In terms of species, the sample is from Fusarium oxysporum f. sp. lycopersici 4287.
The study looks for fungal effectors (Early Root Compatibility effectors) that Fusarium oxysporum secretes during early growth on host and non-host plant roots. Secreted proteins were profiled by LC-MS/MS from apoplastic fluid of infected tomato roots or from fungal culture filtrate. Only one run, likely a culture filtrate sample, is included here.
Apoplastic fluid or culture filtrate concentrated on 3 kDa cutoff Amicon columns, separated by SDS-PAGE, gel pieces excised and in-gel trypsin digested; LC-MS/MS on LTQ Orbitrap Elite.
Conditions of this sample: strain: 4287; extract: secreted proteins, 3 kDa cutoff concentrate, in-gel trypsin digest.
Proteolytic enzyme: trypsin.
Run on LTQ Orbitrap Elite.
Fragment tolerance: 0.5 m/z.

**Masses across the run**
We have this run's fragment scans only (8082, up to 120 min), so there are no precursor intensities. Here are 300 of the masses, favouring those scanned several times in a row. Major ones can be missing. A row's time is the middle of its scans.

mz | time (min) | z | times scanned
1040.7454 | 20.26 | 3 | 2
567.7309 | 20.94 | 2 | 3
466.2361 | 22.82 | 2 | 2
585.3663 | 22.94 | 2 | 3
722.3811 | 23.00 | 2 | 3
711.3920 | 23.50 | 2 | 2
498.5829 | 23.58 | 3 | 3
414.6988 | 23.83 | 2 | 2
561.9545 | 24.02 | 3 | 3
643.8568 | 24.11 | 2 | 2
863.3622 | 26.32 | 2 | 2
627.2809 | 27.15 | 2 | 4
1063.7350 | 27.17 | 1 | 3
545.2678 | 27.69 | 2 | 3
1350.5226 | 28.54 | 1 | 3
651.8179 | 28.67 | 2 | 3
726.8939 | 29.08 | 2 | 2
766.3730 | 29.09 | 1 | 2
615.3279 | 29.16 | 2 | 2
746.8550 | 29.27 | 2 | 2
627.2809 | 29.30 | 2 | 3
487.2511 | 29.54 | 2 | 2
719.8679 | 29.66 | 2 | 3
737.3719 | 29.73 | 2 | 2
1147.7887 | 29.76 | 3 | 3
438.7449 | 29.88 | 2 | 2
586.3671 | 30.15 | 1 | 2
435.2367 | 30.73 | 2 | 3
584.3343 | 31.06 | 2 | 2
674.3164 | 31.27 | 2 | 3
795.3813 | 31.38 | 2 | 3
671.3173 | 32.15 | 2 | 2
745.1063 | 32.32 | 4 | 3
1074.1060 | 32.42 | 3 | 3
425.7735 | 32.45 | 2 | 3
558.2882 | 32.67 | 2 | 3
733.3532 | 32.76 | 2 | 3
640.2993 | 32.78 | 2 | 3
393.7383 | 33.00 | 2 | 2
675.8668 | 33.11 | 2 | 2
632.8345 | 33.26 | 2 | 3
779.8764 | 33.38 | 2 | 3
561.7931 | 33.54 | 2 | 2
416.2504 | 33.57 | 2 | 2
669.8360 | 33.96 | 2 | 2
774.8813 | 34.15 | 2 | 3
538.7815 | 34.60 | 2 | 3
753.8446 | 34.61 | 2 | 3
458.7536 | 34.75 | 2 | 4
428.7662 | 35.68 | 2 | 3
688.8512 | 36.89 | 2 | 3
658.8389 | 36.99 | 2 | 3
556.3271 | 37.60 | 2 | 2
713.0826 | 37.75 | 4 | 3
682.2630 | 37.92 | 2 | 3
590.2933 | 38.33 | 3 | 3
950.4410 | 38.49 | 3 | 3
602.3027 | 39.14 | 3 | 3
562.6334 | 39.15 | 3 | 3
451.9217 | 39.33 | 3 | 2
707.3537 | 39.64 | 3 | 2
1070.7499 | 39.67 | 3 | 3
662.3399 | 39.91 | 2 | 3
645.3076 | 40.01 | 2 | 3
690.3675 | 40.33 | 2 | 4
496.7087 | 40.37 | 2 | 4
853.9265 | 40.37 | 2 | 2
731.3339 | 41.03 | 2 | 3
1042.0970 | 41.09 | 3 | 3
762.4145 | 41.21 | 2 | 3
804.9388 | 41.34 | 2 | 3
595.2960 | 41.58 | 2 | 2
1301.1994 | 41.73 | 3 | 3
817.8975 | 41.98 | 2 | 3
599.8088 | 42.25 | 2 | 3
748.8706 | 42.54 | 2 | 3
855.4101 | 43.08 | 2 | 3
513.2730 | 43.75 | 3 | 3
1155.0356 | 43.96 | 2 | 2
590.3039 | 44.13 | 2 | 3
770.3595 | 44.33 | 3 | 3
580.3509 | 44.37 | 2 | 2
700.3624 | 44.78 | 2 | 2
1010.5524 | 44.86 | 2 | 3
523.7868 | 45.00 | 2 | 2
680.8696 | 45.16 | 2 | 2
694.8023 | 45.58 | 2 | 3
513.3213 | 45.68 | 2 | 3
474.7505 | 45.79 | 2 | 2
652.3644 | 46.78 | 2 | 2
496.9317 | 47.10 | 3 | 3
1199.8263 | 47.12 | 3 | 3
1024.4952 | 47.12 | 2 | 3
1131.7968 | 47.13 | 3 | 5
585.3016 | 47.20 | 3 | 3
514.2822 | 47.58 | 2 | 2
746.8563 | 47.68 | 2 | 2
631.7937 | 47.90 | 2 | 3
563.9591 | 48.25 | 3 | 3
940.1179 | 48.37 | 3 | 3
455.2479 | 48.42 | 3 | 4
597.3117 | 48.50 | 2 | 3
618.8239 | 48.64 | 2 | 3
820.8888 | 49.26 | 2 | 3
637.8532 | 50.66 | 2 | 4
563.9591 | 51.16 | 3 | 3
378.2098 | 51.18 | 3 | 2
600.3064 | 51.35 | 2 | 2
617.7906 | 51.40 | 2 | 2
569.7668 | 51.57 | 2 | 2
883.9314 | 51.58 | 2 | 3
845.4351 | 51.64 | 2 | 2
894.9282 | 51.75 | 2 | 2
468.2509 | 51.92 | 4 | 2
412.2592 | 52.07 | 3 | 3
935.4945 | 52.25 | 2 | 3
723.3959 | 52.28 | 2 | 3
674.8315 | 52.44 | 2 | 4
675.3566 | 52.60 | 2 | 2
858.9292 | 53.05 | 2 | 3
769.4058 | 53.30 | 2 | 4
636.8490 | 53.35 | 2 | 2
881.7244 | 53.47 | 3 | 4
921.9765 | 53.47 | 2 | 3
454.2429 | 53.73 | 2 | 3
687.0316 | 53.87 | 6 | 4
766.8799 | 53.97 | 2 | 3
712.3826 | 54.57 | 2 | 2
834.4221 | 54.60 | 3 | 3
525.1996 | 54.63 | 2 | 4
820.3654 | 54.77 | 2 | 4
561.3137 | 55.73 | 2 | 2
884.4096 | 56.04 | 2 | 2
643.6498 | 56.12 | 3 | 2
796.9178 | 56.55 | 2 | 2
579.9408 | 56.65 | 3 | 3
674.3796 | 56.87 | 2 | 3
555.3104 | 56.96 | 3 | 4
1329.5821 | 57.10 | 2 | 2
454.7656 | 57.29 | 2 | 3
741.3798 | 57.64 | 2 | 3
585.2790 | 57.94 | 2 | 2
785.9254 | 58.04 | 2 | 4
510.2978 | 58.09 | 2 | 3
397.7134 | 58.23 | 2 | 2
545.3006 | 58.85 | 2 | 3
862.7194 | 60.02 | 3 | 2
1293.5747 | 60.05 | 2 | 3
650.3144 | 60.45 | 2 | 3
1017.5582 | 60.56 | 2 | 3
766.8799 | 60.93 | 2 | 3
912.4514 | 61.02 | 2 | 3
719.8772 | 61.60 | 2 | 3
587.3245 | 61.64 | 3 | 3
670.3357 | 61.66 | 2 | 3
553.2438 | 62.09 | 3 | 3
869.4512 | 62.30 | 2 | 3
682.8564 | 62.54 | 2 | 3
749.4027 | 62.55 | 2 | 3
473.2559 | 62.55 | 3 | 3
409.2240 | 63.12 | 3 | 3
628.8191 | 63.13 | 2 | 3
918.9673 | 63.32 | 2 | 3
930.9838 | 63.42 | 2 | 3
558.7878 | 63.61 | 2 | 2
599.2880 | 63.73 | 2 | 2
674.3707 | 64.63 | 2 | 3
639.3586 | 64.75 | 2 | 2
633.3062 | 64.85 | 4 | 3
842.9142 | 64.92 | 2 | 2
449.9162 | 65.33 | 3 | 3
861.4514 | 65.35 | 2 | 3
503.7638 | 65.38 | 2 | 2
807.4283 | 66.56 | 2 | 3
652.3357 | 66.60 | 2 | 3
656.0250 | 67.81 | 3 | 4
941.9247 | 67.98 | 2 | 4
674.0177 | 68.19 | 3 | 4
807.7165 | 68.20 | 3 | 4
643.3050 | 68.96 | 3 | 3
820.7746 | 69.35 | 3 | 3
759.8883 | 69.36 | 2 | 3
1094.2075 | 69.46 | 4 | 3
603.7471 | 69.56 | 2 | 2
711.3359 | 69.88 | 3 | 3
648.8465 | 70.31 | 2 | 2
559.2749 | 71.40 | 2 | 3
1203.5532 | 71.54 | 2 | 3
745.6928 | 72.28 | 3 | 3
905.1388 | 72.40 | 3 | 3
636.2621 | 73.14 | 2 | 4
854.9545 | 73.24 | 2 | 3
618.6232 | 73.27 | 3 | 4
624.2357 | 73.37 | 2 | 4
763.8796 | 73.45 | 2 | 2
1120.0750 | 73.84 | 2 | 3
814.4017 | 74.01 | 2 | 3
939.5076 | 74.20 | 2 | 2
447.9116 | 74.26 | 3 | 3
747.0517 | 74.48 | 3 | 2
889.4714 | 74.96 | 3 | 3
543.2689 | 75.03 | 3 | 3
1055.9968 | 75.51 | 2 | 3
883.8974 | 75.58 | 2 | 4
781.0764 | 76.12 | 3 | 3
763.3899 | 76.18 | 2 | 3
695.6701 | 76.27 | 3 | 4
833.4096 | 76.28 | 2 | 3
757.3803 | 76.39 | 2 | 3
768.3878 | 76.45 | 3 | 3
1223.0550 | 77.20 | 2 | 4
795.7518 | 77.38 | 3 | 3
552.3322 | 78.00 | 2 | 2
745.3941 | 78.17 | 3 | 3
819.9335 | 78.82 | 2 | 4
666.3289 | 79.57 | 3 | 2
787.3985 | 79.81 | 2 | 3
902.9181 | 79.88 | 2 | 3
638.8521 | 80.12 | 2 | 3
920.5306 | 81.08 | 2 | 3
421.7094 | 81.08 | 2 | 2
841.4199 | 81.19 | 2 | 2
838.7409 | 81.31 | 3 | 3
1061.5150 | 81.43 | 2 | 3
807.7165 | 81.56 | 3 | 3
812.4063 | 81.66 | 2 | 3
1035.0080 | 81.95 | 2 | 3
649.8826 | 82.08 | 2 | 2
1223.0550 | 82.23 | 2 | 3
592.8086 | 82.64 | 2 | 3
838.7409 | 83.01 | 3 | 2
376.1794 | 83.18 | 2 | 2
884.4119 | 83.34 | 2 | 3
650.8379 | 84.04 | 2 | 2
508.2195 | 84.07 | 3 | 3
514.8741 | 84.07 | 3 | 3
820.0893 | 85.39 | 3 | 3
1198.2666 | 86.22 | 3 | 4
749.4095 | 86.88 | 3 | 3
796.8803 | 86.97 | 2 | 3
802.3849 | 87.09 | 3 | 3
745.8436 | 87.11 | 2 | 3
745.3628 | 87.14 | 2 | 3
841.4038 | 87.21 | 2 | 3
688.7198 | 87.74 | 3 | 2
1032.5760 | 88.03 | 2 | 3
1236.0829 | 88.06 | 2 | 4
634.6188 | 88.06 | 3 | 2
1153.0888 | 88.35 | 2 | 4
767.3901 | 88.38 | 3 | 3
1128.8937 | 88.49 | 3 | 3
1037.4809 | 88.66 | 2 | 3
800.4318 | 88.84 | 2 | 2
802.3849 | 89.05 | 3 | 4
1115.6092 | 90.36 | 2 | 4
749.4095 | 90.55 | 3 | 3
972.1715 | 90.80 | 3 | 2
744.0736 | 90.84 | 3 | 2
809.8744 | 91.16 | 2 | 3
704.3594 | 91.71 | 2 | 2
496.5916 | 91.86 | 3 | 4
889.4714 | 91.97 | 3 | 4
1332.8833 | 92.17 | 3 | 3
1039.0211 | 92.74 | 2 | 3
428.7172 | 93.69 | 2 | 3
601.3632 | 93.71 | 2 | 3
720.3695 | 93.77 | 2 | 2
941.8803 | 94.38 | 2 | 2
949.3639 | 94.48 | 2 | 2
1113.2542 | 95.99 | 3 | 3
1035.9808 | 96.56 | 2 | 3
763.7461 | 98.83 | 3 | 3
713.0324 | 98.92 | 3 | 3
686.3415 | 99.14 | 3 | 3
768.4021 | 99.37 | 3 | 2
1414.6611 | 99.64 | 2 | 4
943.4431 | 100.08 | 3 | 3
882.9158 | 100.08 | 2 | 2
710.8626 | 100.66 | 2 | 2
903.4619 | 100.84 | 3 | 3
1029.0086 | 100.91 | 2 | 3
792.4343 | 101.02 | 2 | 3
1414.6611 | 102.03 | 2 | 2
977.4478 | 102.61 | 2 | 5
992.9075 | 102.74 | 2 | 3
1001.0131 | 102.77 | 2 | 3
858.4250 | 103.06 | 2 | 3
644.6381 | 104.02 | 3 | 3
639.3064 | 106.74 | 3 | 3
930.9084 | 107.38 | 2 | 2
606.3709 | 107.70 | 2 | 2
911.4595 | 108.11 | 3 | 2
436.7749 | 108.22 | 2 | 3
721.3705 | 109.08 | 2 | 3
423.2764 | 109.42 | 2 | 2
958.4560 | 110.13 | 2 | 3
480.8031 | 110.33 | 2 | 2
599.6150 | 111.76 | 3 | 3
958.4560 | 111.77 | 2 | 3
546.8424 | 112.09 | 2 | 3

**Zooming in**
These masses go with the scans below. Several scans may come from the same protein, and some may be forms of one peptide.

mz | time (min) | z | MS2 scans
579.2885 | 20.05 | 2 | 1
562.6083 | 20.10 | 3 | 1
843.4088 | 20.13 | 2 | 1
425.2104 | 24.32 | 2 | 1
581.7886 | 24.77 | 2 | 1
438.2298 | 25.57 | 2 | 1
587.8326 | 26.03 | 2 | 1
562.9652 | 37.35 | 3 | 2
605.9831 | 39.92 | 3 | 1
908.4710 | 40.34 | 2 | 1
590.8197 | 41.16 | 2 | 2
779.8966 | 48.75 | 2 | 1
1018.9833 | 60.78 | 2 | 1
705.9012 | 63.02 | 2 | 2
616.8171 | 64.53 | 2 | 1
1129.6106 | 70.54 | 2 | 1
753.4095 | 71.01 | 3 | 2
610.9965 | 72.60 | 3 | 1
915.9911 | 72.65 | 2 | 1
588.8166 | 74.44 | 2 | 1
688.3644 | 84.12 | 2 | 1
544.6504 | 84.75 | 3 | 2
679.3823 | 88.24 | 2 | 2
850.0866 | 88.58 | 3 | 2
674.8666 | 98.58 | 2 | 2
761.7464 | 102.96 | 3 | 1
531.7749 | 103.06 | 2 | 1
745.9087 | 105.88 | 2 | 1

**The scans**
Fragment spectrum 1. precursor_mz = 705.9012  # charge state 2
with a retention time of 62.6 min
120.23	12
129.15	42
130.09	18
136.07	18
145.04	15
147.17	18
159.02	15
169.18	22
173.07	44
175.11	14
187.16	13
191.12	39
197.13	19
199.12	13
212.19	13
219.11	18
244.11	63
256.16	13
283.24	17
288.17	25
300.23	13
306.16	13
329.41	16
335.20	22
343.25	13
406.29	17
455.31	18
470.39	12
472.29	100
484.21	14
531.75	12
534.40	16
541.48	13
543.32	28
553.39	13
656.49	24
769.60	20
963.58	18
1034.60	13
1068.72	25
Assignments: y1-H2O at 129.15, a2 at 145.04, y1 at 147.17, b2 at 173.07, b3 at 244.11, b4 at 343.25, y4-NH3 at 455.31, y4 at 472.29, y5 at 543.32, y6 at 656.49, y7 at 769.60, y10 at 1068.72
Rank 1: TAAVGEILLAPNNK (99%)
Protein: 6-phosphogluconolactonase (FOXG_10324, A0A0J9VG67)

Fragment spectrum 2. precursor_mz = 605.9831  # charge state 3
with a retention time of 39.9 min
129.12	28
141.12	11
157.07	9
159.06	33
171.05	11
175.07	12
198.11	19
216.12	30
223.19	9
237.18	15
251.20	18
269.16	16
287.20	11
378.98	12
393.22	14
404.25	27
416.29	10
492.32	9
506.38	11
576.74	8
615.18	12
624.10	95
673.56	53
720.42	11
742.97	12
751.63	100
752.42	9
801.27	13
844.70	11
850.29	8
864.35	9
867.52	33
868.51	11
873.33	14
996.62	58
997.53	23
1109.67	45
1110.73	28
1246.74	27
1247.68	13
Assignments: b2 at 129.12, y1-H2O at 157.07, y1 at 175.07, b3-H2O at 198.11, b3 at 216.12, a4 at 287.20, y3 at 404.25, y10+++ at 416.29, y10++ at 624.10, y11++ at 673.56, y6 at 720.42, y13++ at 751.63, y14++ at 801.27, y15++ at 844.70, y7 at 867.52, y7 isotope at 868.51, y16++ at 873.33, y8 at 996.62, y8 isotope at 997.53, y9 at 1109.67, y9 isotope at 1110.73, y10 at 1246.74, y10 isotope at 1247.68
Rank 1: AGSVGVVHLEFNSDKTR (99%)
Protein: 6-phosphogluconolactonase (FOXG_10324, A0A0J9VG67)

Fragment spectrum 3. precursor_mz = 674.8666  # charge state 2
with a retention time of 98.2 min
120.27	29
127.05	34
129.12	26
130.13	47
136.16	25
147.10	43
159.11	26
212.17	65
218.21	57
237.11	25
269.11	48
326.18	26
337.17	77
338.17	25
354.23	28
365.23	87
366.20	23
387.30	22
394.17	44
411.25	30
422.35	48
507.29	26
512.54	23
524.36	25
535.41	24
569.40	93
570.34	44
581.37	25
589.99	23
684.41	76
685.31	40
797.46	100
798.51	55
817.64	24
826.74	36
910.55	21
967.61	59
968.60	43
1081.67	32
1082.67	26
Assignments: immonium F at 120.27, y1-H2O at 129.12, y1-NH3 at 130.13, y1 at 147.10, y2 at 218.21, a4 at 354.23, y3 at 365.23, y3 isotope at 366.20, a5 at 411.25, b5-NH3 at 422.35, y4 at 512.54, a6 at 524.36, b6-NH3 at 535.41, y5 at 569.40, y5 isotope at 570.34, y11++ at 589.99, y6 at 684.41, y6 isotope at 685.31, y7 at 797.46, y7 isotope at 798.51, y8 at 910.55, y9 at 967.61, y9 isotope at 968.60, y10 at 1081.67, y10 isotope at 1082.67
Rank 1: IGPNGLIDGFFAK (99%)
Protein: Allergen Asp f 4 (FOXG_11456, A0A0J9VLH2)

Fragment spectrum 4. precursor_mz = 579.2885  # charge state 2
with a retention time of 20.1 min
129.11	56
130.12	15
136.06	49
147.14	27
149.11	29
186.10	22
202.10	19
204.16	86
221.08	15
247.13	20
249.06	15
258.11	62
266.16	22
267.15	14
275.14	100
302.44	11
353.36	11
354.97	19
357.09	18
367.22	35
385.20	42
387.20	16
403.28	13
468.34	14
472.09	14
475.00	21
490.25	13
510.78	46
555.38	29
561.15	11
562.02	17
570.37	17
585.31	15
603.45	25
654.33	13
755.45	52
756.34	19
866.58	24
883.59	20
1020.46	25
Assignments: y1-H2O at 129.11, immonium Y at 136.06, y1 at 147.14, y2-H2O at 186.10, y2 at 204.16, a2 at 247.13, b2 at 275.14, y3 at 367.22, b3-H2O at 385.20, b3 at 403.28, y4 at 468.34, b4 at 490.25, y9++ at 510.78, y5 at 555.38, p-H2O++ at 570.37, b5-H2O at 585.31, b5 at 603.45, y7 at 755.45, y7 isotope at 756.34, y8 at 883.59, y9 at 1020.46
Rank 1: HHQSISTYGK (99%)
Protein: 6-phosphogluconolactonase (FOXG_10324, A0A0J9VG67)

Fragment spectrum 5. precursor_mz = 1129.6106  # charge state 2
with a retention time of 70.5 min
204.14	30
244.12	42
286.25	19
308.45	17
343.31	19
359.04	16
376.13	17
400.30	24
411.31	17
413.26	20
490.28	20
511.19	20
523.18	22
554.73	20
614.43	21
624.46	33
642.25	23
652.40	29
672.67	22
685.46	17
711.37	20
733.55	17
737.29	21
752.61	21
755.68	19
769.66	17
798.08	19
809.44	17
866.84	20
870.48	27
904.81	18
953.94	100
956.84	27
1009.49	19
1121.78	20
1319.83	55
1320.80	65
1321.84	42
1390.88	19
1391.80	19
Compared with scan 1, this peptide measures about 847.42 Da heavier. Shared peaks include scan 1's b3 and b4. Moved by the same mass: scan 1's y4 to 1319.83 (y11 here), y5 to 1390.88 (y12 here).
Assignments: b3 at 244.12, b4 at 343.31, y3 at 376.13, b5 at 400.30, b6-H2O at 511.19, a7 at 614.43, b7-H2O at 624.46, b7 at 642.25, y5 at 652.40, y6-H2O at 733.55, b8-H2O at 737.29, y13++ at 752.61, b8 at 755.68, y11 at 1319.83, y12 at 1390.88, y12 isotope at 1391.80
Rank 1: TAAVGEILLAPNNKDVYISNR (99%)
Protein: 6-phosphogluconolactonase (FOXG_10324, A0A0J9VG67)

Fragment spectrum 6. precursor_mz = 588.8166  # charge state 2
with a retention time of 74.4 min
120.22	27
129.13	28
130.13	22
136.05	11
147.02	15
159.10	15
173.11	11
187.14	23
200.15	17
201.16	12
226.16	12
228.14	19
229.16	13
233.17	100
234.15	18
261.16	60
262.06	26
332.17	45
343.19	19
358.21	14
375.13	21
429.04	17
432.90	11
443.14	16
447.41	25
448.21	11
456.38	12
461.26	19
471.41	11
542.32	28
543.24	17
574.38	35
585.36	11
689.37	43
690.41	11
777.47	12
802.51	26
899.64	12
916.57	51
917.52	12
Assignments: immonium F at 120.22, y1-H2O at 129.13, y1 at 147.02, a2 at 233.17, y2 or b2 at 261.16, y3 at 332.17, b3-NH3 at 358.21, b3 at 375.13, y4 at 461.26, y5 at 574.38, b5-H2O at 585.36, y6 at 689.37, y6 isotope at 690.41, y7 at 802.51, y8 at 916.57, y8 isotope at 917.52
Rank 1: LFNLDLEANK (99%)
Protein: 6-phosphogluconolactonase (FOXG_10324, A0A0J9VG67)

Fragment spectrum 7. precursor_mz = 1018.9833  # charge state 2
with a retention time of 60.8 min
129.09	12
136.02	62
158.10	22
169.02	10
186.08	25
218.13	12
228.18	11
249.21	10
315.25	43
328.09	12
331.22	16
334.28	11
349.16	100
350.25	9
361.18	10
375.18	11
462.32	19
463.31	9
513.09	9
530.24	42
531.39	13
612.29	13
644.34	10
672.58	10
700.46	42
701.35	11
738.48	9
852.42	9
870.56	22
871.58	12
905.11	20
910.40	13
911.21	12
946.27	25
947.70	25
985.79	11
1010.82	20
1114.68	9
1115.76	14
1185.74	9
Assignments: y1-H2O at 129.09, immonium Y at 136.02, a2 at 158.10, b2-NH3 at 169.02, b2 at 186.08, y2 at 218.13, y3 at 315.25, b3-H2O at 331.22, b3 at 349.16, b3 isotope at 350.25, b4 at 462.32, y5 at 530.24, y5 isotope at 531.39, y7 at 700.46, y7 isotope at 701.35, b8 at 852.42, y9 at 870.56, y9 isotope at 871.58, y11 at 1114.68, y12 at 1185.74
Rank 1: NAYLGGM(ox)EAEDGIGINTPAK (99%)
Protein: Allergen Asp f 4 (FOXG_11456, A0A0J9VLH2)

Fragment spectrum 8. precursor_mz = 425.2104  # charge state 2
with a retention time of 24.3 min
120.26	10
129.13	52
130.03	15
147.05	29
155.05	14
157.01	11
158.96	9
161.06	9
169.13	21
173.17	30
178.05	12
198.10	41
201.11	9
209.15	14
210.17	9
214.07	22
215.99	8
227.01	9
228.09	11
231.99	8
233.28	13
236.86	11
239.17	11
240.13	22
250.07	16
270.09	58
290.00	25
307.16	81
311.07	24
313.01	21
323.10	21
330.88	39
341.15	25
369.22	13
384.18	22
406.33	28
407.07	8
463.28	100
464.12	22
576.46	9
Assignments: none
Rank 1: no reliable match

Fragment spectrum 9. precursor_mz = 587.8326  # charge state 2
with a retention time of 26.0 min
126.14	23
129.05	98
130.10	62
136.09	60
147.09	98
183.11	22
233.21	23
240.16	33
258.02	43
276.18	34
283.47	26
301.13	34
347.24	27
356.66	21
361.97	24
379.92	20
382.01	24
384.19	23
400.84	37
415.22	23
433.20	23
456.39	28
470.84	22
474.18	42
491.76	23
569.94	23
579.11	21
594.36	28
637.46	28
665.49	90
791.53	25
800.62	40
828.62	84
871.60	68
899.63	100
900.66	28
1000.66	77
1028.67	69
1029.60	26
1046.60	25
Assignments: y1-H2O at 129.05, immonium Y at 136.09, y1 at 147.09, y2 at 276.18, y3 at 347.24, b3 at 384.19, y8++ at 474.18, p-H2O++ at 579.11, b5 at 594.36, a6 at 637.46, b6 at 665.49, y7 at 791.53, b7 at 828.62, b8 at 899.63, b8 isotope at 900.66, b9 at 1028.67, b9 isotope at 1029.60
Rank 1: LNRPLAYAEK (99%)
Protein: Aconitate hydratase, mitochondrial (FOXG_03713, A0A0J9WJC2)

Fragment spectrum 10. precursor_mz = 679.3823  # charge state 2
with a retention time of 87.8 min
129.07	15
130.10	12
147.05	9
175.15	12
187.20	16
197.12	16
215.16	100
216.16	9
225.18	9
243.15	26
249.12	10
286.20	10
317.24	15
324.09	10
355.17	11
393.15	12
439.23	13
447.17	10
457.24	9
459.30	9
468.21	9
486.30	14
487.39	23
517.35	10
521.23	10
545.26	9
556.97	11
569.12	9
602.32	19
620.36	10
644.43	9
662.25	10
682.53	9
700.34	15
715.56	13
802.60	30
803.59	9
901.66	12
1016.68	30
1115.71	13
Assignments: y1-H2O at 129.07, y1 at 147.05, a2 at 215.16, b2-H2O at 225.18, b2 at 243.15, y3 at 317.24, b3-H2O at 324.09, b4-H2O at 439.23, b4 at 457.24, y5 at 487.39, y6 at 602.32, y7 at 715.56, y8 at 802.60, y8 isotope at 803.59, y9 at 901.66, y10 at 1016.68, y11 at 1115.71
Rank 1: EIVDVSLDGLVAK (99%)
Protein: Uncharacterized protein (FOXG_16495, A0A0J9W7A8)

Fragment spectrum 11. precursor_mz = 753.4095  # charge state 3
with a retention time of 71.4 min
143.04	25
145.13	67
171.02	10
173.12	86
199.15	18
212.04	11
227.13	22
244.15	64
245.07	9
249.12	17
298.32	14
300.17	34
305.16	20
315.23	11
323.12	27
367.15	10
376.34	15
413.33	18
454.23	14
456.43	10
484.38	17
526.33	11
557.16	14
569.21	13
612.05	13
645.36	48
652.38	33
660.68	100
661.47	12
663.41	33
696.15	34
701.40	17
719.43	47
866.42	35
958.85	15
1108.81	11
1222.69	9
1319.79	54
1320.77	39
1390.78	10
Same neutral mass as scan 5, in a different charge state. Shared peaks include that scan's b3, y5, y11 and y12.
Assignments: a2 at 145.13, b2 at 173.12, b3-NH3 at 227.13, b3 at 244.15, a4 at 315.23, y3 or y6++ at 376.34, y10++ at 612.05, y5 at 652.38, y11++ at 660.68, y12++ or y19+++ at 696.15, y7 at 866.42, y17++ at 958.85, y10 at 1222.69, y11 at 1319.79, y11 isotope at 1320.77, y12 at 1390.78
Rank 1: TAAVGEILLAPNNKDVYISNR (99%)
Protein: 6-phosphogluconolactonase (FOXG_10324, A0A0J9VG67)

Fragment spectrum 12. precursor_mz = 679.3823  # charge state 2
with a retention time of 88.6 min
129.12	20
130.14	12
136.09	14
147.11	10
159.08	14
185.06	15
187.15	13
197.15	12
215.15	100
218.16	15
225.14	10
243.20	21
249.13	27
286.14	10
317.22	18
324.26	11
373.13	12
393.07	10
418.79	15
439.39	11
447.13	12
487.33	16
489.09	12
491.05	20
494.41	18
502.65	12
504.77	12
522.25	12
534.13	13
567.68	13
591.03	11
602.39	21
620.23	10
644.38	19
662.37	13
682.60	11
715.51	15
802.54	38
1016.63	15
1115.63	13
The same precursor as scan 10. The peaks in common include that scan's y1, y3, y5, y6, y7, y8, y10 and y11.
Assignments: y1-H2O at 129.12, y1 at 147.11, a2 at 215.15, y2 at 218.16, b2-H2O at 225.14, b2 at 243.20, y3 at 317.22, b3-H2O at 324.26, y5 at 487.33, y6 at 602.39, y7 at 715.51, y8 at 802.54, y10 at 1016.63, y11 at 1115.63
Rank 1: EIVDVSLDGLVAK (99%)
Protein: Uncharacterized protein (FOXG_16495, A0A0J9W7A8)

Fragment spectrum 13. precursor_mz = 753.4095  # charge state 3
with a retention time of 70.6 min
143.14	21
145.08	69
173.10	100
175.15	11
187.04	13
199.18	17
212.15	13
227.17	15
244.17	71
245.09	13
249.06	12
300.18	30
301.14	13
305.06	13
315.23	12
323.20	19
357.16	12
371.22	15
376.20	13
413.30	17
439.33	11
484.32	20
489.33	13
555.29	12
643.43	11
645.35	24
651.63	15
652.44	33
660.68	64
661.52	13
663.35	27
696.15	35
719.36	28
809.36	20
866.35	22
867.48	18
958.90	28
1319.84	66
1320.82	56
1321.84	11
The same precursor as scan 11. Recurring here: scan 11's b2, b3, y5, y7, y11, y11++ and y17++.
Assignments: a2 at 145.08, b2 at 173.10, y1 at 175.15, b3 at 244.17, a4 at 315.23, y3 at 376.20, y4 at 489.33, y5 at 652.44, y11++ at 660.68, y12++ at 696.15, y14++ at 809.36, y7 at 866.35, y17++ at 958.90, y11 at 1319.84, y11 isotope at 1320.82
Rank 1: TAAVGEILLAPNNKDVYISNR (99%)
Protein: 6-phosphogluconolactonase (FOXG_10324, A0A0J9VG67)

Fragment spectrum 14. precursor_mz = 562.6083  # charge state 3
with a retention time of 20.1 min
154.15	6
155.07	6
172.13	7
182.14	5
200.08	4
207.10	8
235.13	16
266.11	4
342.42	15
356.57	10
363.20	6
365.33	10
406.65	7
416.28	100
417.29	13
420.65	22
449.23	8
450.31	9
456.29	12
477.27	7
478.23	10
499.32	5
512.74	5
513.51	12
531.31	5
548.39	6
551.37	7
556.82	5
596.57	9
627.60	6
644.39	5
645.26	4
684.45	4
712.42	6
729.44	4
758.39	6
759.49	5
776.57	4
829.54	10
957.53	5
Assignments: a2 at 172.13, b2-H2O at 182.14, b2 at 200.08, b7++ at 365.33, y4 at 416.28, y4 isotope at 417.29, b8-H2O++ or b8-NH3++ at 420.65, b5-H2O at 477.27, b5-NH3 at 478.23, y5 at 531.31, p-H2O+++ at 556.82, y11++ at 596.57, y6 at 644.39, b13++ at 684.45, b7-NH3 at 712.42, b7 at 729.44, y7 at 758.39, y8 at 829.54, y9 at 957.53
Rank 1: QAASHPHQANLDPSGR (99%)
Protein: 6-phosphogluconolactonase (FOXG_10324, A0A0J9VG67)

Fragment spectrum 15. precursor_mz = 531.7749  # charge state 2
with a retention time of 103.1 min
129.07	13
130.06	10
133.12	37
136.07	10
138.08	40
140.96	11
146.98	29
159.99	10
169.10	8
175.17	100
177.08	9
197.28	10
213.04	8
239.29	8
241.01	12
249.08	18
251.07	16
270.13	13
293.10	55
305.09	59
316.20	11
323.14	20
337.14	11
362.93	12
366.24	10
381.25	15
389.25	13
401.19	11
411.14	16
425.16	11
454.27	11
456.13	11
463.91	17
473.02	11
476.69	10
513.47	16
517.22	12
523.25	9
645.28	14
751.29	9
Assignments: none
Rank 1: not identified

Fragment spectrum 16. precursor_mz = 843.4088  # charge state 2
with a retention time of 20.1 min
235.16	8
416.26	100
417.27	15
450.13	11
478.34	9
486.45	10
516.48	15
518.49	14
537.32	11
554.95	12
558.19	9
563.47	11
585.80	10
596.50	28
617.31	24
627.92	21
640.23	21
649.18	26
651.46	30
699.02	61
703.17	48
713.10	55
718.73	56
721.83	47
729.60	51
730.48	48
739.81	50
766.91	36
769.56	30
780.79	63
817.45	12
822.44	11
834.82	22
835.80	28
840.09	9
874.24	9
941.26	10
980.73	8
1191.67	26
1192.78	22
Same neutral mass as scan 14, at another charge and at about the same time. The peaks in common include scan 14's b7, y4 and y11++.
Assignments: y4 at 416.26, y4 isotope at 417.27, b5-NH3 at 478.34, y11++ at 596.50, b7 at 729.60, p-H2O++ at 834.82, y11 at 1191.67, y11 isotope at 1192.78
Rank 1: QAASHPHQANLDPSGR (60%) / something unlisted (40%)
Protein: 6-phosphogluconolactonase (FOXG_10324, A0A0J9VG67), if the peptide is right

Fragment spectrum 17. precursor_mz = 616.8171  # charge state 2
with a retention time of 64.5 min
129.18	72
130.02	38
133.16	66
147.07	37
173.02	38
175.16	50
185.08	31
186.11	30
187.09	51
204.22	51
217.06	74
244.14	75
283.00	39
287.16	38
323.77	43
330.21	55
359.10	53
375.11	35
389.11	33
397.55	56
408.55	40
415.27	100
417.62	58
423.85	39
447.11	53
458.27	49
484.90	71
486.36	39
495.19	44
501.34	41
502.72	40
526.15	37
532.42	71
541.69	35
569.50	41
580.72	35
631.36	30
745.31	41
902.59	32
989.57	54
Assignments: y1-H2O at 129.18, y1 at 147.07, y2 at 204.22, b2 at 244.14, y6 at 532.42, y7 at 631.36, y10 at 989.57
Rank 1: DQPFNVLSGAGK (99%)
Protein: Cutinase (FOXG_10644, A0A0J9VI29)

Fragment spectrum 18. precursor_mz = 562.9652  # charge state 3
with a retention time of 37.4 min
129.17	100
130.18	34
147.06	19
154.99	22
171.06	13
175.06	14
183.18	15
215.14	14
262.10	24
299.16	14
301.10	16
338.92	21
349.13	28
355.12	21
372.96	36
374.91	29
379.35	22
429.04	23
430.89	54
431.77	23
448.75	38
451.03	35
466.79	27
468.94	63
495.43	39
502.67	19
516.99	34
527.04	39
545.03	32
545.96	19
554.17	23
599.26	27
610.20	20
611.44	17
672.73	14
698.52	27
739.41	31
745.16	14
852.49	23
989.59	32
Assignments: y1-H2O or b3++ at 129.17, y1 at 147.06, y3++ at 175.06, b2-NH3 at 183.18, y2 at 262.10, y3 at 349.13, y12+++ at 448.75, y8++ at 495.43, y9++ at 545.03, b7 at 599.26, y5 at 610.20, y12++ at 672.73, b8 at 698.52, y6 at 739.41, y7 at 852.49, y8 at 989.59
Rank 1: KAGSVGVVHLEFNSDK (99%)
Protein: 6-phosphogluconolactonase (FOXG_10324, A0A0J9VG67)

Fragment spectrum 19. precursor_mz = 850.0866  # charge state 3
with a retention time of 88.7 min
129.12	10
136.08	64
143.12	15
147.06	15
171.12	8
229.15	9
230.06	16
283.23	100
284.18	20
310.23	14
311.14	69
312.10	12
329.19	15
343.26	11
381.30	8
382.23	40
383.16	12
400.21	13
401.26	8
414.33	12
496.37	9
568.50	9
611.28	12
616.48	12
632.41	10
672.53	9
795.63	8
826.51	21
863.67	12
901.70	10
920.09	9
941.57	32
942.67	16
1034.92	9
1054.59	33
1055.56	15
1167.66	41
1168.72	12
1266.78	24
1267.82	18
Assignments: y1-H2O at 129.12, immonium Y at 136.08, y1 at 147.06, a2 at 283.23, y2 at 310.23, b2 at 311.14, y3 at 381.30, b3 at 382.23, b3 isotope at 383.16, y4 at 496.37, y5 at 611.28, b15-H2O++ at 795.63, y7 at 826.51, y16++ at 863.67, y17++ at 920.09, y8 at 941.57, y8 isotope at 942.67, y19++ at 1034.92, y9 at 1054.59, y9 isotope at 1055.56, y10 at 1167.66, y10 isotope at 1168.72, y11 at 1266.78, y11 isotope at 1267.82
Rank 1: YFAVNDLGTDSVVIIDSKDDAYK (99%)
Protein: 6-phosphogluconolactonase (FOXG_10324, A0A0J9VG67)

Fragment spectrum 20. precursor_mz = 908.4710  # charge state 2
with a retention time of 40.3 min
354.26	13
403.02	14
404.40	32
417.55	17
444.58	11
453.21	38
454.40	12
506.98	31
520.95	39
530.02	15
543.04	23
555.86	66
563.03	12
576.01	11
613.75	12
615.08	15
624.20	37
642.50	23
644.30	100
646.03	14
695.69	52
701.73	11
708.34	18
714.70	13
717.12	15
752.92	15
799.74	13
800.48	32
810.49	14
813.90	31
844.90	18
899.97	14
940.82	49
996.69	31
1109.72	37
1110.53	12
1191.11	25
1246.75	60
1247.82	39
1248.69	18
Same neutral mass as scan 2, at another charge and at about the same time. Shared peaks include that scan's y3, y8, y9, y10, y10++ and y15++.
Assignments: b5-H2O at 354.26, y3 at 404.40, y10-H2O++ at 615.08, y10++ at 624.20, y15++ at 844.90, y8 at 996.69, y9 at 1109.72, y9 isotope at 1110.53, y10 at 1246.75, y10 isotope at 1247.82
Rank 1: AGSVGVVHLEFNSDKTR (90%)
Protein: 6-phosphogluconolactonase (FOXG_10324, A0A0J9VG67)

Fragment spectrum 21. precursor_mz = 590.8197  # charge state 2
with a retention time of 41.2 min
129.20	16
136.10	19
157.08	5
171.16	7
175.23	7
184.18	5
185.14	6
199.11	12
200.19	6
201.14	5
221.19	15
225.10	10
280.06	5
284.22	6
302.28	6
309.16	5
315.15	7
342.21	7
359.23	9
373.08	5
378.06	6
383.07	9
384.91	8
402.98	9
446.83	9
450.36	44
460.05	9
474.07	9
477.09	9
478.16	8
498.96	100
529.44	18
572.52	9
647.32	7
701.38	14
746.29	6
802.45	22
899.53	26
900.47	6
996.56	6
Assignments: y1 at 175.23, b2 at 185.14, y3 at 359.23, y9++ at 450.36, y10++ at 498.96, y5 at 529.44, y7 at 701.38, y8 at 802.45, y9 at 899.53, y9 isotope at 900.47, y10 at 996.56
Rank 1: LAPPTGDGLPSR (99%)
Protein: Aconitate hydratase, mitochondrial (FOXG_03713, A0A0J9WJC2)

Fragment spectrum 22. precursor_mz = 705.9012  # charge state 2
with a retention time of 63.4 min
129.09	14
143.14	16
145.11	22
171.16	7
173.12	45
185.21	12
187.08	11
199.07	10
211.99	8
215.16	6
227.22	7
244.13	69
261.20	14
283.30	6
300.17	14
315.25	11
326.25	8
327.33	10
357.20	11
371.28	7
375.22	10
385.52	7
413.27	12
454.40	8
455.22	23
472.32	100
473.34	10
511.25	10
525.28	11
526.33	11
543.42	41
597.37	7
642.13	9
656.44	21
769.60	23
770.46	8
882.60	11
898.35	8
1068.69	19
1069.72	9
Same precursor as scan 1. The peaks in common include scan 1's b2, b3, y4, y5, y6, y7 and y10.
Assignments: y1-H2O at 129.09, a2 at 145.11, b2 at 173.12, b3-NH3 at 227.22, b3 at 244.13, y2 at 261.20, a4 at 315.25, b4-NH3 at 326.25, y3-H2O at 357.20, y3 at 375.22, y7++ at 385.52, y4-H2O at 454.40, y4-NH3 at 455.22, y4 at 472.32, y4 isotope at 473.34, b6-H2O at 511.25, y5-H2O at 525.28, y5-NH3 at 526.33, y5 at 543.42, y6 at 656.44, y7 at 769.60, y7 isotope at 770.46, y8 at 882.60, y10 at 1068.69, y10 isotope at 1069.72
Rank 1: TAAVGEILLAPNNK (99%)
Protein: 6-phosphogluconolactonase (FOXG_10324, A0A0J9VG67)

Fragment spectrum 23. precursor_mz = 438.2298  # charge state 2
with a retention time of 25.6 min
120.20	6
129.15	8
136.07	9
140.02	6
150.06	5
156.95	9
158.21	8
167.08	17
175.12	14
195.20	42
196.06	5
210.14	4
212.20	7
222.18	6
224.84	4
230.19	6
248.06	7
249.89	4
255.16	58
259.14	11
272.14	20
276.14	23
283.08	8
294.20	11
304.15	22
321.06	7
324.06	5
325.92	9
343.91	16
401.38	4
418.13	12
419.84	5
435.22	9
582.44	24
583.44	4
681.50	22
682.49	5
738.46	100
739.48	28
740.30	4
Assignments: immonium F at 120.20, immonium Y at 136.07, y1-NH3 at 158.21, a2 at 167.08, y1 at 175.12, b2 at 195.20, y2-NH3 at 255.16, y2 at 272.14, b3-H2O at 276.14, b3 at 294.20, y3-NH3 at 418.13, y3 at 435.22, y4 at 582.44, y4 isotope at 583.44, y5 at 681.50, y5 isotope at 682.49, y6 at 738.46, y6 isotope at 739.48
Rank 1: HGVFYPR (99%)
Protein: 6-phosphogluconolactonase (FOXG_10324, A0A0J9VG67)

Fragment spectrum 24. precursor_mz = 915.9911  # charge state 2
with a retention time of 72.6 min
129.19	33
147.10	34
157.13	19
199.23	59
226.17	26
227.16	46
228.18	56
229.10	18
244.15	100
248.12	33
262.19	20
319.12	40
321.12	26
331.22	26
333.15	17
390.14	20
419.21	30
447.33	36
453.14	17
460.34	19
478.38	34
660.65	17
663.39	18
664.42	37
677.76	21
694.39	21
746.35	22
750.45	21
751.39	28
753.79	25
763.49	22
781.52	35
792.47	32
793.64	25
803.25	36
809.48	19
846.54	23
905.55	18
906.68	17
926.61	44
Assignments: y1-H2O at 129.19, y1 at 147.10, a2 at 199.23, y2-H2O at 226.17, b2 at 227.16, y2 at 244.15, y3 at 331.22, y4-H2O at 460.34, y4 at 478.38, y6 at 664.42, y7-NH3 or y14++ at 746.35, y7 at 763.49, b8 at 792.47, y15++ at 803.25, b9 at 905.55, y8 at 926.61
Rank 1: ILLGNSGHIYVADFSPK (99%)
Protein: 6-phosphogluconolactonase (FOXG_10324, A0A0J9VG67)

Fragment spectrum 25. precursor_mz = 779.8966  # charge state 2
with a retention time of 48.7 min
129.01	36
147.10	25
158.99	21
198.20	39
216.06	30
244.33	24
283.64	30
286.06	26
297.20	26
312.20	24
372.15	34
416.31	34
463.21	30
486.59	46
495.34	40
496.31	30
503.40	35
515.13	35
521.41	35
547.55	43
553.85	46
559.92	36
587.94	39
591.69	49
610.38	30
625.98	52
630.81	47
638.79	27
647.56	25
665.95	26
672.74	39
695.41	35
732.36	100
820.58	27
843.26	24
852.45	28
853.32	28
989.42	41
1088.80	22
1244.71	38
Against scan 18, this peptide measures about 128.10 Da lighter. The peaks in common include that scan's y1, y5, y7, y8 and y8++.
Assignments: b2 at 129.01, y1 at 147.10, b3 at 216.06, b4-H2O at 297.20, b5 at 372.15, y4 at 463.21, y8++ at 495.34, y5 at 610.38, b9 at 820.58, y7 at 852.45, y8 at 989.42, y11 at 1244.71
Rank 1: AGSVGVVHLEFNSDK (99%)
Protein: 6-phosphogluconolactonase (FOXG_10324, A0A0J9VG67)

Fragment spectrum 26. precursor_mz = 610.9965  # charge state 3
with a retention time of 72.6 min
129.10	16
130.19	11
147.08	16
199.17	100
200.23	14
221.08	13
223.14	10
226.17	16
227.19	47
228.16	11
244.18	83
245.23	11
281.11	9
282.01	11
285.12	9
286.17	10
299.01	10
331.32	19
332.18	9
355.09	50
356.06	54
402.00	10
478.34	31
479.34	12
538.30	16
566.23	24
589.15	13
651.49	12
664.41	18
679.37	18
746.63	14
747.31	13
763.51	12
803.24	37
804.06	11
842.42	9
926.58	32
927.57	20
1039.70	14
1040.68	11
Same neutral mass as scan 24, in a different charge state and at about the same time. Shared peaks include that scan's y1, y2, y3, y4, y6, y7, y8 and y15++.
Assignments: y1-H2O at 129.10, y1 at 147.08, a2 at 199.17, y2-H2O at 226.17, b2 at 227.19, y2 at 244.18, y3 at 331.32, y4 at 478.34, y4 isotope at 479.34, y10++ at 589.15, y6 at 664.41, y14++ at 746.63, y7 at 763.51, y15++ at 803.24, y8 at 926.58, y8 isotope at 927.57, y9 at 1039.70, y9 isotope at 1040.68
Rank 1: ILLGNSGHIYVADFSPK (99%)
Protein: 6-phosphogluconolactonase (FOXG_10324, A0A0J9VG67)

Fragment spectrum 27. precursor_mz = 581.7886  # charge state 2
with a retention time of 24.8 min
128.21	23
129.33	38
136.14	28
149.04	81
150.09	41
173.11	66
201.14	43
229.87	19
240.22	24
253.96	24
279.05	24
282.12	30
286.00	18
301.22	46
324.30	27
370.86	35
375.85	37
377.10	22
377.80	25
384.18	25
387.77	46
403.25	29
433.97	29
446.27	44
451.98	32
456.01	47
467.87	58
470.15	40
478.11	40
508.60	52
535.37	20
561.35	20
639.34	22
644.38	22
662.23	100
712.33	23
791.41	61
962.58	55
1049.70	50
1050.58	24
Assignments: a2 at 173.11, b2 at 201.14, b3-H2O at 240.22, y4 at 446.27, y5 at 561.35, y6-H2O at 644.38, y6 at 662.23, y7 at 791.41, y9 at 962.58, y10 at 1049.70, y10 isotope at 1050.58
Rank 1: LSGNETDSIAR (98%)
Protein: 6-phosphogluconolactonase (FOXG_10324, A0A0J9VG67)

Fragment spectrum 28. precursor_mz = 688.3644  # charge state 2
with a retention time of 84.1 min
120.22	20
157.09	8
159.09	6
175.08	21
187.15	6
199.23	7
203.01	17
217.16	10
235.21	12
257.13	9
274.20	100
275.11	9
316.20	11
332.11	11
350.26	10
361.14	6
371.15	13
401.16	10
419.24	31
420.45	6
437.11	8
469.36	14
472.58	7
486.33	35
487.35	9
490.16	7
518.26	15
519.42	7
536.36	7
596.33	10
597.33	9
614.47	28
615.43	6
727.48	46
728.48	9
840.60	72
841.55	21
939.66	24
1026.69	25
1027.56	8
Assignments: immonium F at 120.22, y1-H2O at 157.09, a2 or y1 at 175.08, b2 at 203.01, y2 at 274.20, b3-H2O at 332.11, b3 at 350.26, b4-H2O at 419.24, b4 at 437.11, y4-NH3 at 469.36, y4 at 486.33, y4 isotope at 487.35, b5-H2O at 518.26, b5-H2O isotope at 519.42, b5 at 536.36, y5-H2O at 596.33, y5 at 614.47, y5 isotope at 615.43, y6 at 727.48, y6 isotope at 728.48, y7 at 840.60, y7 isotope at 841.55, y8 at 939.66, y9 at 1026.69, y9 isotope at 1027.56
Rank 1: SDFSVLLQPDVR (99%)
Protein: chitinase (FOXG_15373, A0A0J9W355)

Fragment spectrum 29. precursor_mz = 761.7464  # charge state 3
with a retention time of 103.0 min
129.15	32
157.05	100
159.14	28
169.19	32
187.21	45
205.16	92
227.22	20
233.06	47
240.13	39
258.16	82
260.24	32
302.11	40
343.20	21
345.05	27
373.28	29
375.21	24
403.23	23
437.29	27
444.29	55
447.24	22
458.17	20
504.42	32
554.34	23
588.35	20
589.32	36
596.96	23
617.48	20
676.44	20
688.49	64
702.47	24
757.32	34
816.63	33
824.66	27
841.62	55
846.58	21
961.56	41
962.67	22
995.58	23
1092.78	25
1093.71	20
Assignments: y1-H2O at 129.15, immonium W at 159.14, a2 at 205.16, b2 at 233.06, b3-H2O or b6++ at 302.11, y6++ at 345.05, y4 at 444.29, y6 at 688.49, y12++ at 757.32, y7 at 816.63, b9-H2O at 824.66, y9 at 1092.78, y9 isotope at 1093.71
Rank 1: TMSVALPAAYWYLKPFPVTK (90%)
Protein: chitinase (FOXG_15373, A0A0J9W355)

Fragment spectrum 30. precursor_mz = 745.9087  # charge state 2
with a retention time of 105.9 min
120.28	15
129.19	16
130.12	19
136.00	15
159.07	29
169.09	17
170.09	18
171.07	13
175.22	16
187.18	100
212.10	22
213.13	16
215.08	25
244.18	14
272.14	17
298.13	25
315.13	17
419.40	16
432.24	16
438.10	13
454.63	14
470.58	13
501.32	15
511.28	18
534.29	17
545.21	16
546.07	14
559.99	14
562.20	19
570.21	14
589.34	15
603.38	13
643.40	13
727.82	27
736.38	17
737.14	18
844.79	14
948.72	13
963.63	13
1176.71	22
Assignments: immonium F at 120.28, y1-H2O at 129.19, y1-NH3 at 130.12, a2 at 187.18, b2 at 215.08, a3 at 244.18, b3 at 272.14, y4 at 432.24, y5 at 545.21, p-H2O++ at 737.14
Rank 1: TIGLDFEGLIADVK (90%)
Protein: Aspartate aminotransferase (FOXG_12671, A0A0J9VPV0)

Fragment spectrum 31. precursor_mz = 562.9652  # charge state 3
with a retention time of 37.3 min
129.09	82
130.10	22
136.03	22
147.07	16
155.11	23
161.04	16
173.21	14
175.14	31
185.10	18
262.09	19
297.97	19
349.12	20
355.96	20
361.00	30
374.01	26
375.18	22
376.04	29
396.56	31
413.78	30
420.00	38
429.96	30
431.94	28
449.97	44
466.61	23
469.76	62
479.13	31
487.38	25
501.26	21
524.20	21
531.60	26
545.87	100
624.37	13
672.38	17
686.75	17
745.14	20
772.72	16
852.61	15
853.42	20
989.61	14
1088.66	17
Same precursor as scan 18 and at about the same time. Shared peaks include scan 18's y1, y2, y3, y3++, y7, y8 and y12++.
Assignments: b3++ or y1-H2O at 129.09, y1 at 147.07, y3++ at 175.14, y2 at 262.09, y3 at 349.12, y10+++ at 396.56, y12++ at 672.38, y7 at 852.61, y8 at 989.61, y9 at 1088.66
Rank 1: KAGSVGVVHLEFNSDK (99%)
Protein: 6-phosphogluconolactonase (FOXG_10324, A0A0J9VG67)

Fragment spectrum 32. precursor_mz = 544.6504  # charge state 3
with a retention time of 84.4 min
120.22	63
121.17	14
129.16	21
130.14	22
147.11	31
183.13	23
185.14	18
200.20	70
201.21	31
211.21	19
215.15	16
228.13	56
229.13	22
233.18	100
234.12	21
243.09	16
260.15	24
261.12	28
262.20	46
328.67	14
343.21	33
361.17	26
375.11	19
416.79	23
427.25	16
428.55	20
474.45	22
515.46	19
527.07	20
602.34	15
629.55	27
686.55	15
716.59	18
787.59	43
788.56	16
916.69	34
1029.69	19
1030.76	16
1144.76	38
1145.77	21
Compared with scan 6, this peptide measures about 455.31 Da heavier. Recurring here: scan 6's b3 and y1. Moved by the same mass: that scan's y3 to 787.59 (y7 here), y5 to 1029.69 (y9 here), y6 to 1144.76 (y10 here).
Assignments: immonium F at 120.22, y1-H2O at 129.16, y1-NH3 at 130.14, y1 at 147.11, a2 at 233.18, b2-H2O or y2-NH3 at 243.09, y2 at 260.15, b2 at 261.12, y3 at 361.17, b3 at 375.11, y4 at 474.45, y9++ at 515.46, y5 at 602.34, y11++ at 629.55, y12++ at 686.55, y6 at 716.59, y7 at 787.59, y7 isotope at 788.56, y8 or b8 at 916.69, y9 at 1029.69, y9 isotope at 1030.76, y10 at 1144.76, y10 isotope at 1145.77
Rank 1: LFNLDLEANKLTLK (99%)
Protein: 6-phosphogluconolactonase (FOXG_10324, A0A0J9VG67)

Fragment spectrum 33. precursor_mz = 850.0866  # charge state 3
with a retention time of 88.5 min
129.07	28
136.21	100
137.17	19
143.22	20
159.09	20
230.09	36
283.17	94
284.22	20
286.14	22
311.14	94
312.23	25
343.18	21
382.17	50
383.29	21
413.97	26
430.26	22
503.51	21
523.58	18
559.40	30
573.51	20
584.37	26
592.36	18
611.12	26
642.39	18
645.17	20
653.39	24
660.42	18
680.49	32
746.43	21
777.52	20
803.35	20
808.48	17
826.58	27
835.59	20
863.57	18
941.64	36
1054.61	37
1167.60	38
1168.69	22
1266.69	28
Same precursor as scan 19 and at about the same time. The peaks in common include scan 19's b2, b3, y5, y8, y9, y10, y11 and y16++.
Assignments: y1-H2O at 129.07, immonium Y at 136.21, a2 at 283.17, b2 at 311.14, b3 at 382.17, y7++ at 413.97, y14+++ at 523.58, y10++ at 584.37, b11++ at 592.36, y5 at 611.12, y7-H2O at 808.48, y7 or y15-NH3++ at 826.58, y16++ at 863.57, y8 at 941.64, y9 at 1054.61, y10 at 1167.60, y10 isotope at 1168.69, y11 at 1266.69
Rank 1: YFAVNDLGTDSVVIIDSKDDAYK (90%)
Protein: 6-phosphogluconolactonase (FOXG_10324, A0A0J9VG67)

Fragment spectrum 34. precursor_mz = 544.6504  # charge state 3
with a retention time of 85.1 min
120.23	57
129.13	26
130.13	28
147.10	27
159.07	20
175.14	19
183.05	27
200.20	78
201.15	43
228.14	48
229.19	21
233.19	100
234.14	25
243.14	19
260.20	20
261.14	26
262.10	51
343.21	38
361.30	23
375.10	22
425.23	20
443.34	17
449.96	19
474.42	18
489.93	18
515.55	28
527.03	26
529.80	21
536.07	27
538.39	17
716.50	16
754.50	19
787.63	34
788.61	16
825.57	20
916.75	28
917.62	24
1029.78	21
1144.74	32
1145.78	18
The same precursor as scan 32. The peaks in common include that scan's y1, y2, y3, y4, y7, y9, y9++ and y10.
Assignments: immonium F at 120.23, y1-H2O at 129.13, y1-NH3 at 130.13, y1 at 147.10, a2 at 233.19, b2-H2O or y2-NH3 at 243.14, y2 at 260.20, b2 at 261.14, y3 at 361.30, b3 at 375.10, b8-H2O++ or y8-H2O++ at 449.96, y4 at 474.42, y9++ at 515.55, y6 or b6 at 716.50, y7 at 787.63, y7 isotope at 788.61, y8 or b8 at 916.75, y9 at 1029.78, y10 at 1144.74, y10 isotope at 1145.78
Rank 1: LFNLDLEANKLTLK (99%)
Protein: 6-phosphogluconolactonase (FOXG_10324, A0A0J9VG67)

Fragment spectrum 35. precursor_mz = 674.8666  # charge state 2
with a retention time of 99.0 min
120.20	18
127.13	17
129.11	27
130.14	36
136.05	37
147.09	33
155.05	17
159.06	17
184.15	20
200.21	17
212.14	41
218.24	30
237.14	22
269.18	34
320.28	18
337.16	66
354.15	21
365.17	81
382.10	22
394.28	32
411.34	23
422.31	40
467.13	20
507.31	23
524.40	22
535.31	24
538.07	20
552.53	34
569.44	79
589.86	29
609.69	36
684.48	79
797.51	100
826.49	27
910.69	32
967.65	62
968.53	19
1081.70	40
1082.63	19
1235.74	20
The same precursor as scan 3. The peaks in common include scan 3's y2, y5, y6, y7, y8, y9, y10 and y11++.
Assignments: immonium F at 120.20, y1 at 147.09, y2-H2O at 200.21, y2 at 218.24, y3 or b4-NH3 at 365.17, a5 at 411.34, b5-NH3 at 422.31, a6 at 524.40, b6-NH3 at 535.31, b6 at 552.53, y5 at 569.44, y11++ at 589.86, y6 at 684.48, y7 at 797.51, y8 at 910.69, y9 at 967.65, y9 isotope at 968.53, y10 at 1081.70, y10 isotope at 1082.63, y12 at 1235.74
Rank 1: IGPNGLIDGFFAK (99%)
Protein: Allergen Asp f 4 (FOXG_11456, A0A0J9VLH2)

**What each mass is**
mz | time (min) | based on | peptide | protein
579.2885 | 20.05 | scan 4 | HHQSISTYGK | 6-phosphogluconolactonase (A0A0J9VG67)
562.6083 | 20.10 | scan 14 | QAASHPHQANLDPSGR | 6-phosphogluconolactonase (A0A0J9VG67)
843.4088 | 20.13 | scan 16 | QAASHPHQANLDPSGR (uncertain) | 6-phosphogluconolactonase (A0A0J9VG67), if the peptide is right
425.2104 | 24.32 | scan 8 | unlabelled | -
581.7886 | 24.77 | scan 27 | LSGNETDSIAR | 6-phosphogluconolactonase (A0A0J9VG67)
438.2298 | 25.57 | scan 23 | HGVFYPR | 6-phosphogluconolactonase (A0A0J9VG67)
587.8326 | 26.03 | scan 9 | LNRPLAYAEK | Aconitate hydratase, mitochondrial (A0A0J9WJC2)
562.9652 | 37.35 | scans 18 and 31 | KAGSVGVVHLEFNSDK | 6-phosphogluconolactonase (A0A0J9VG67)
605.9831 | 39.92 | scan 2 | AGSVGVVHLEFNSDKTR | 6-phosphogluconolactonase (A0A0J9VG67)
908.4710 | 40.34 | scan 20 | AGSVGVVHLEFNSDKTR | 6-phosphogluconolactonase (A0A0J9VG67)
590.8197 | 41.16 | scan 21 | LAPPTGDGLPSR | Aconitate hydratase, mitochondrial (A0A0J9WJC2)
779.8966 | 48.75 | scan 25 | AGSVGVVHLEFNSDK | 6-phosphogluconolactonase (A0A0J9VG67)
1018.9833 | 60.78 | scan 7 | NAYLGGM(ox)EAEDGIGINTPAK | Allergen Asp f 4 (A0A0J9VLH2)
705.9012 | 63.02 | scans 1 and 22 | TAAVGEILLAPNNK | 6-phosphogluconolactonase (A0A0J9VG67)
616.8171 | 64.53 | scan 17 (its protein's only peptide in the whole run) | DQPFNVLSGAGK | Cutinase (A0A0J9VI29) (rests on one peptide)
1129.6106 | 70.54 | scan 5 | TAAVGEILLAPNNKDVYISNR | 6-phosphogluconolactonase (A0A0J9VG67)
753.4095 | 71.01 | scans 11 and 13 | TAAVGEILLAPNNKDVYISNR | 6-phosphogluconolactonase (A0A0J9VG67)
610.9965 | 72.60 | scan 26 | ILLGNSGHIYVADFSPK | 6-phosphogluconolactonase (A0A0J9VG67)
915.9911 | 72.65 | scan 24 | ILLGNSGHIYVADFSPK | 6-phosphogluconolactonase (A0A0J9VG67)
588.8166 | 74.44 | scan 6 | LFNLDLEANK | 6-phosphogluconolactonase (A0A0J9VG67)
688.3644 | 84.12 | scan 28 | SDFSVLLQPDVR | chitinase (A0A0J9W355)
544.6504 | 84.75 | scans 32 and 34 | LFNLDLEANKLTLK | 6-phosphogluconolactonase (A0A0J9VG67)
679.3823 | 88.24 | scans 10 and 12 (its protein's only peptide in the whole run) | EIVDVSLDGLVAK | Uncharacterized protein (A0A0J9W7A8) (rests on one peptide)
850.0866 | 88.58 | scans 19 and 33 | YFAVNDLGTDSVVIIDSKDDAYK | 6-phosphogluconolactonase (A0A0J9VG67)
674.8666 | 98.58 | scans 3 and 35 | IGPNGLIDGFFAK | Allergen Asp f 4 (A0A0J9VLH2)
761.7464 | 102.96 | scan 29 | TMSVALPAAYWYLKPFPVTK | chitinase (A0A0J9W355)
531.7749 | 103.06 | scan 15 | unlabelled | -
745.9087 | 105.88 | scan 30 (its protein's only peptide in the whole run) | TIGLDFEGLIADVK | Aspartate aminotransferase (A0A0J9VPV0) (rests on one peptide)

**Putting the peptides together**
- Scans 1, 2, 4, 5, 6, 11, 13, 14, 18, 19, 20, 22, 23, 24, 25, 26, 27, 31, 32, 33 and 34: 13 peptides of 6-phosphogluconolactonase (FOXG_10324, A0A0J9VG67). These scans cover residues 40-56, 95-108, 111-128, 168-206, 221-227, 261-270 and 279-310 of its 395 residues. Scan 16 may belong here too.
- Scans 3, 7 and 35: 2 peptides of Allergen Asp f 4 (FOXG_11456, A0A0J9VLH2). These scans cover residues 175-187 and 285-304 of its 316 residues.
- Scans 9 and 21: 2 peptides of Aconitate hydratase, mitochondrial (FOXG_03713, A0A0J9WJC2). These scans cover residues 66-75 and 531-542 of its 788 residues.
- Scans 28 and 29: 2 peptides of chitinase (FOXG_15373, A0A0J9W355). These scans cover residues 559-570 and 671-690 of its 883 residues.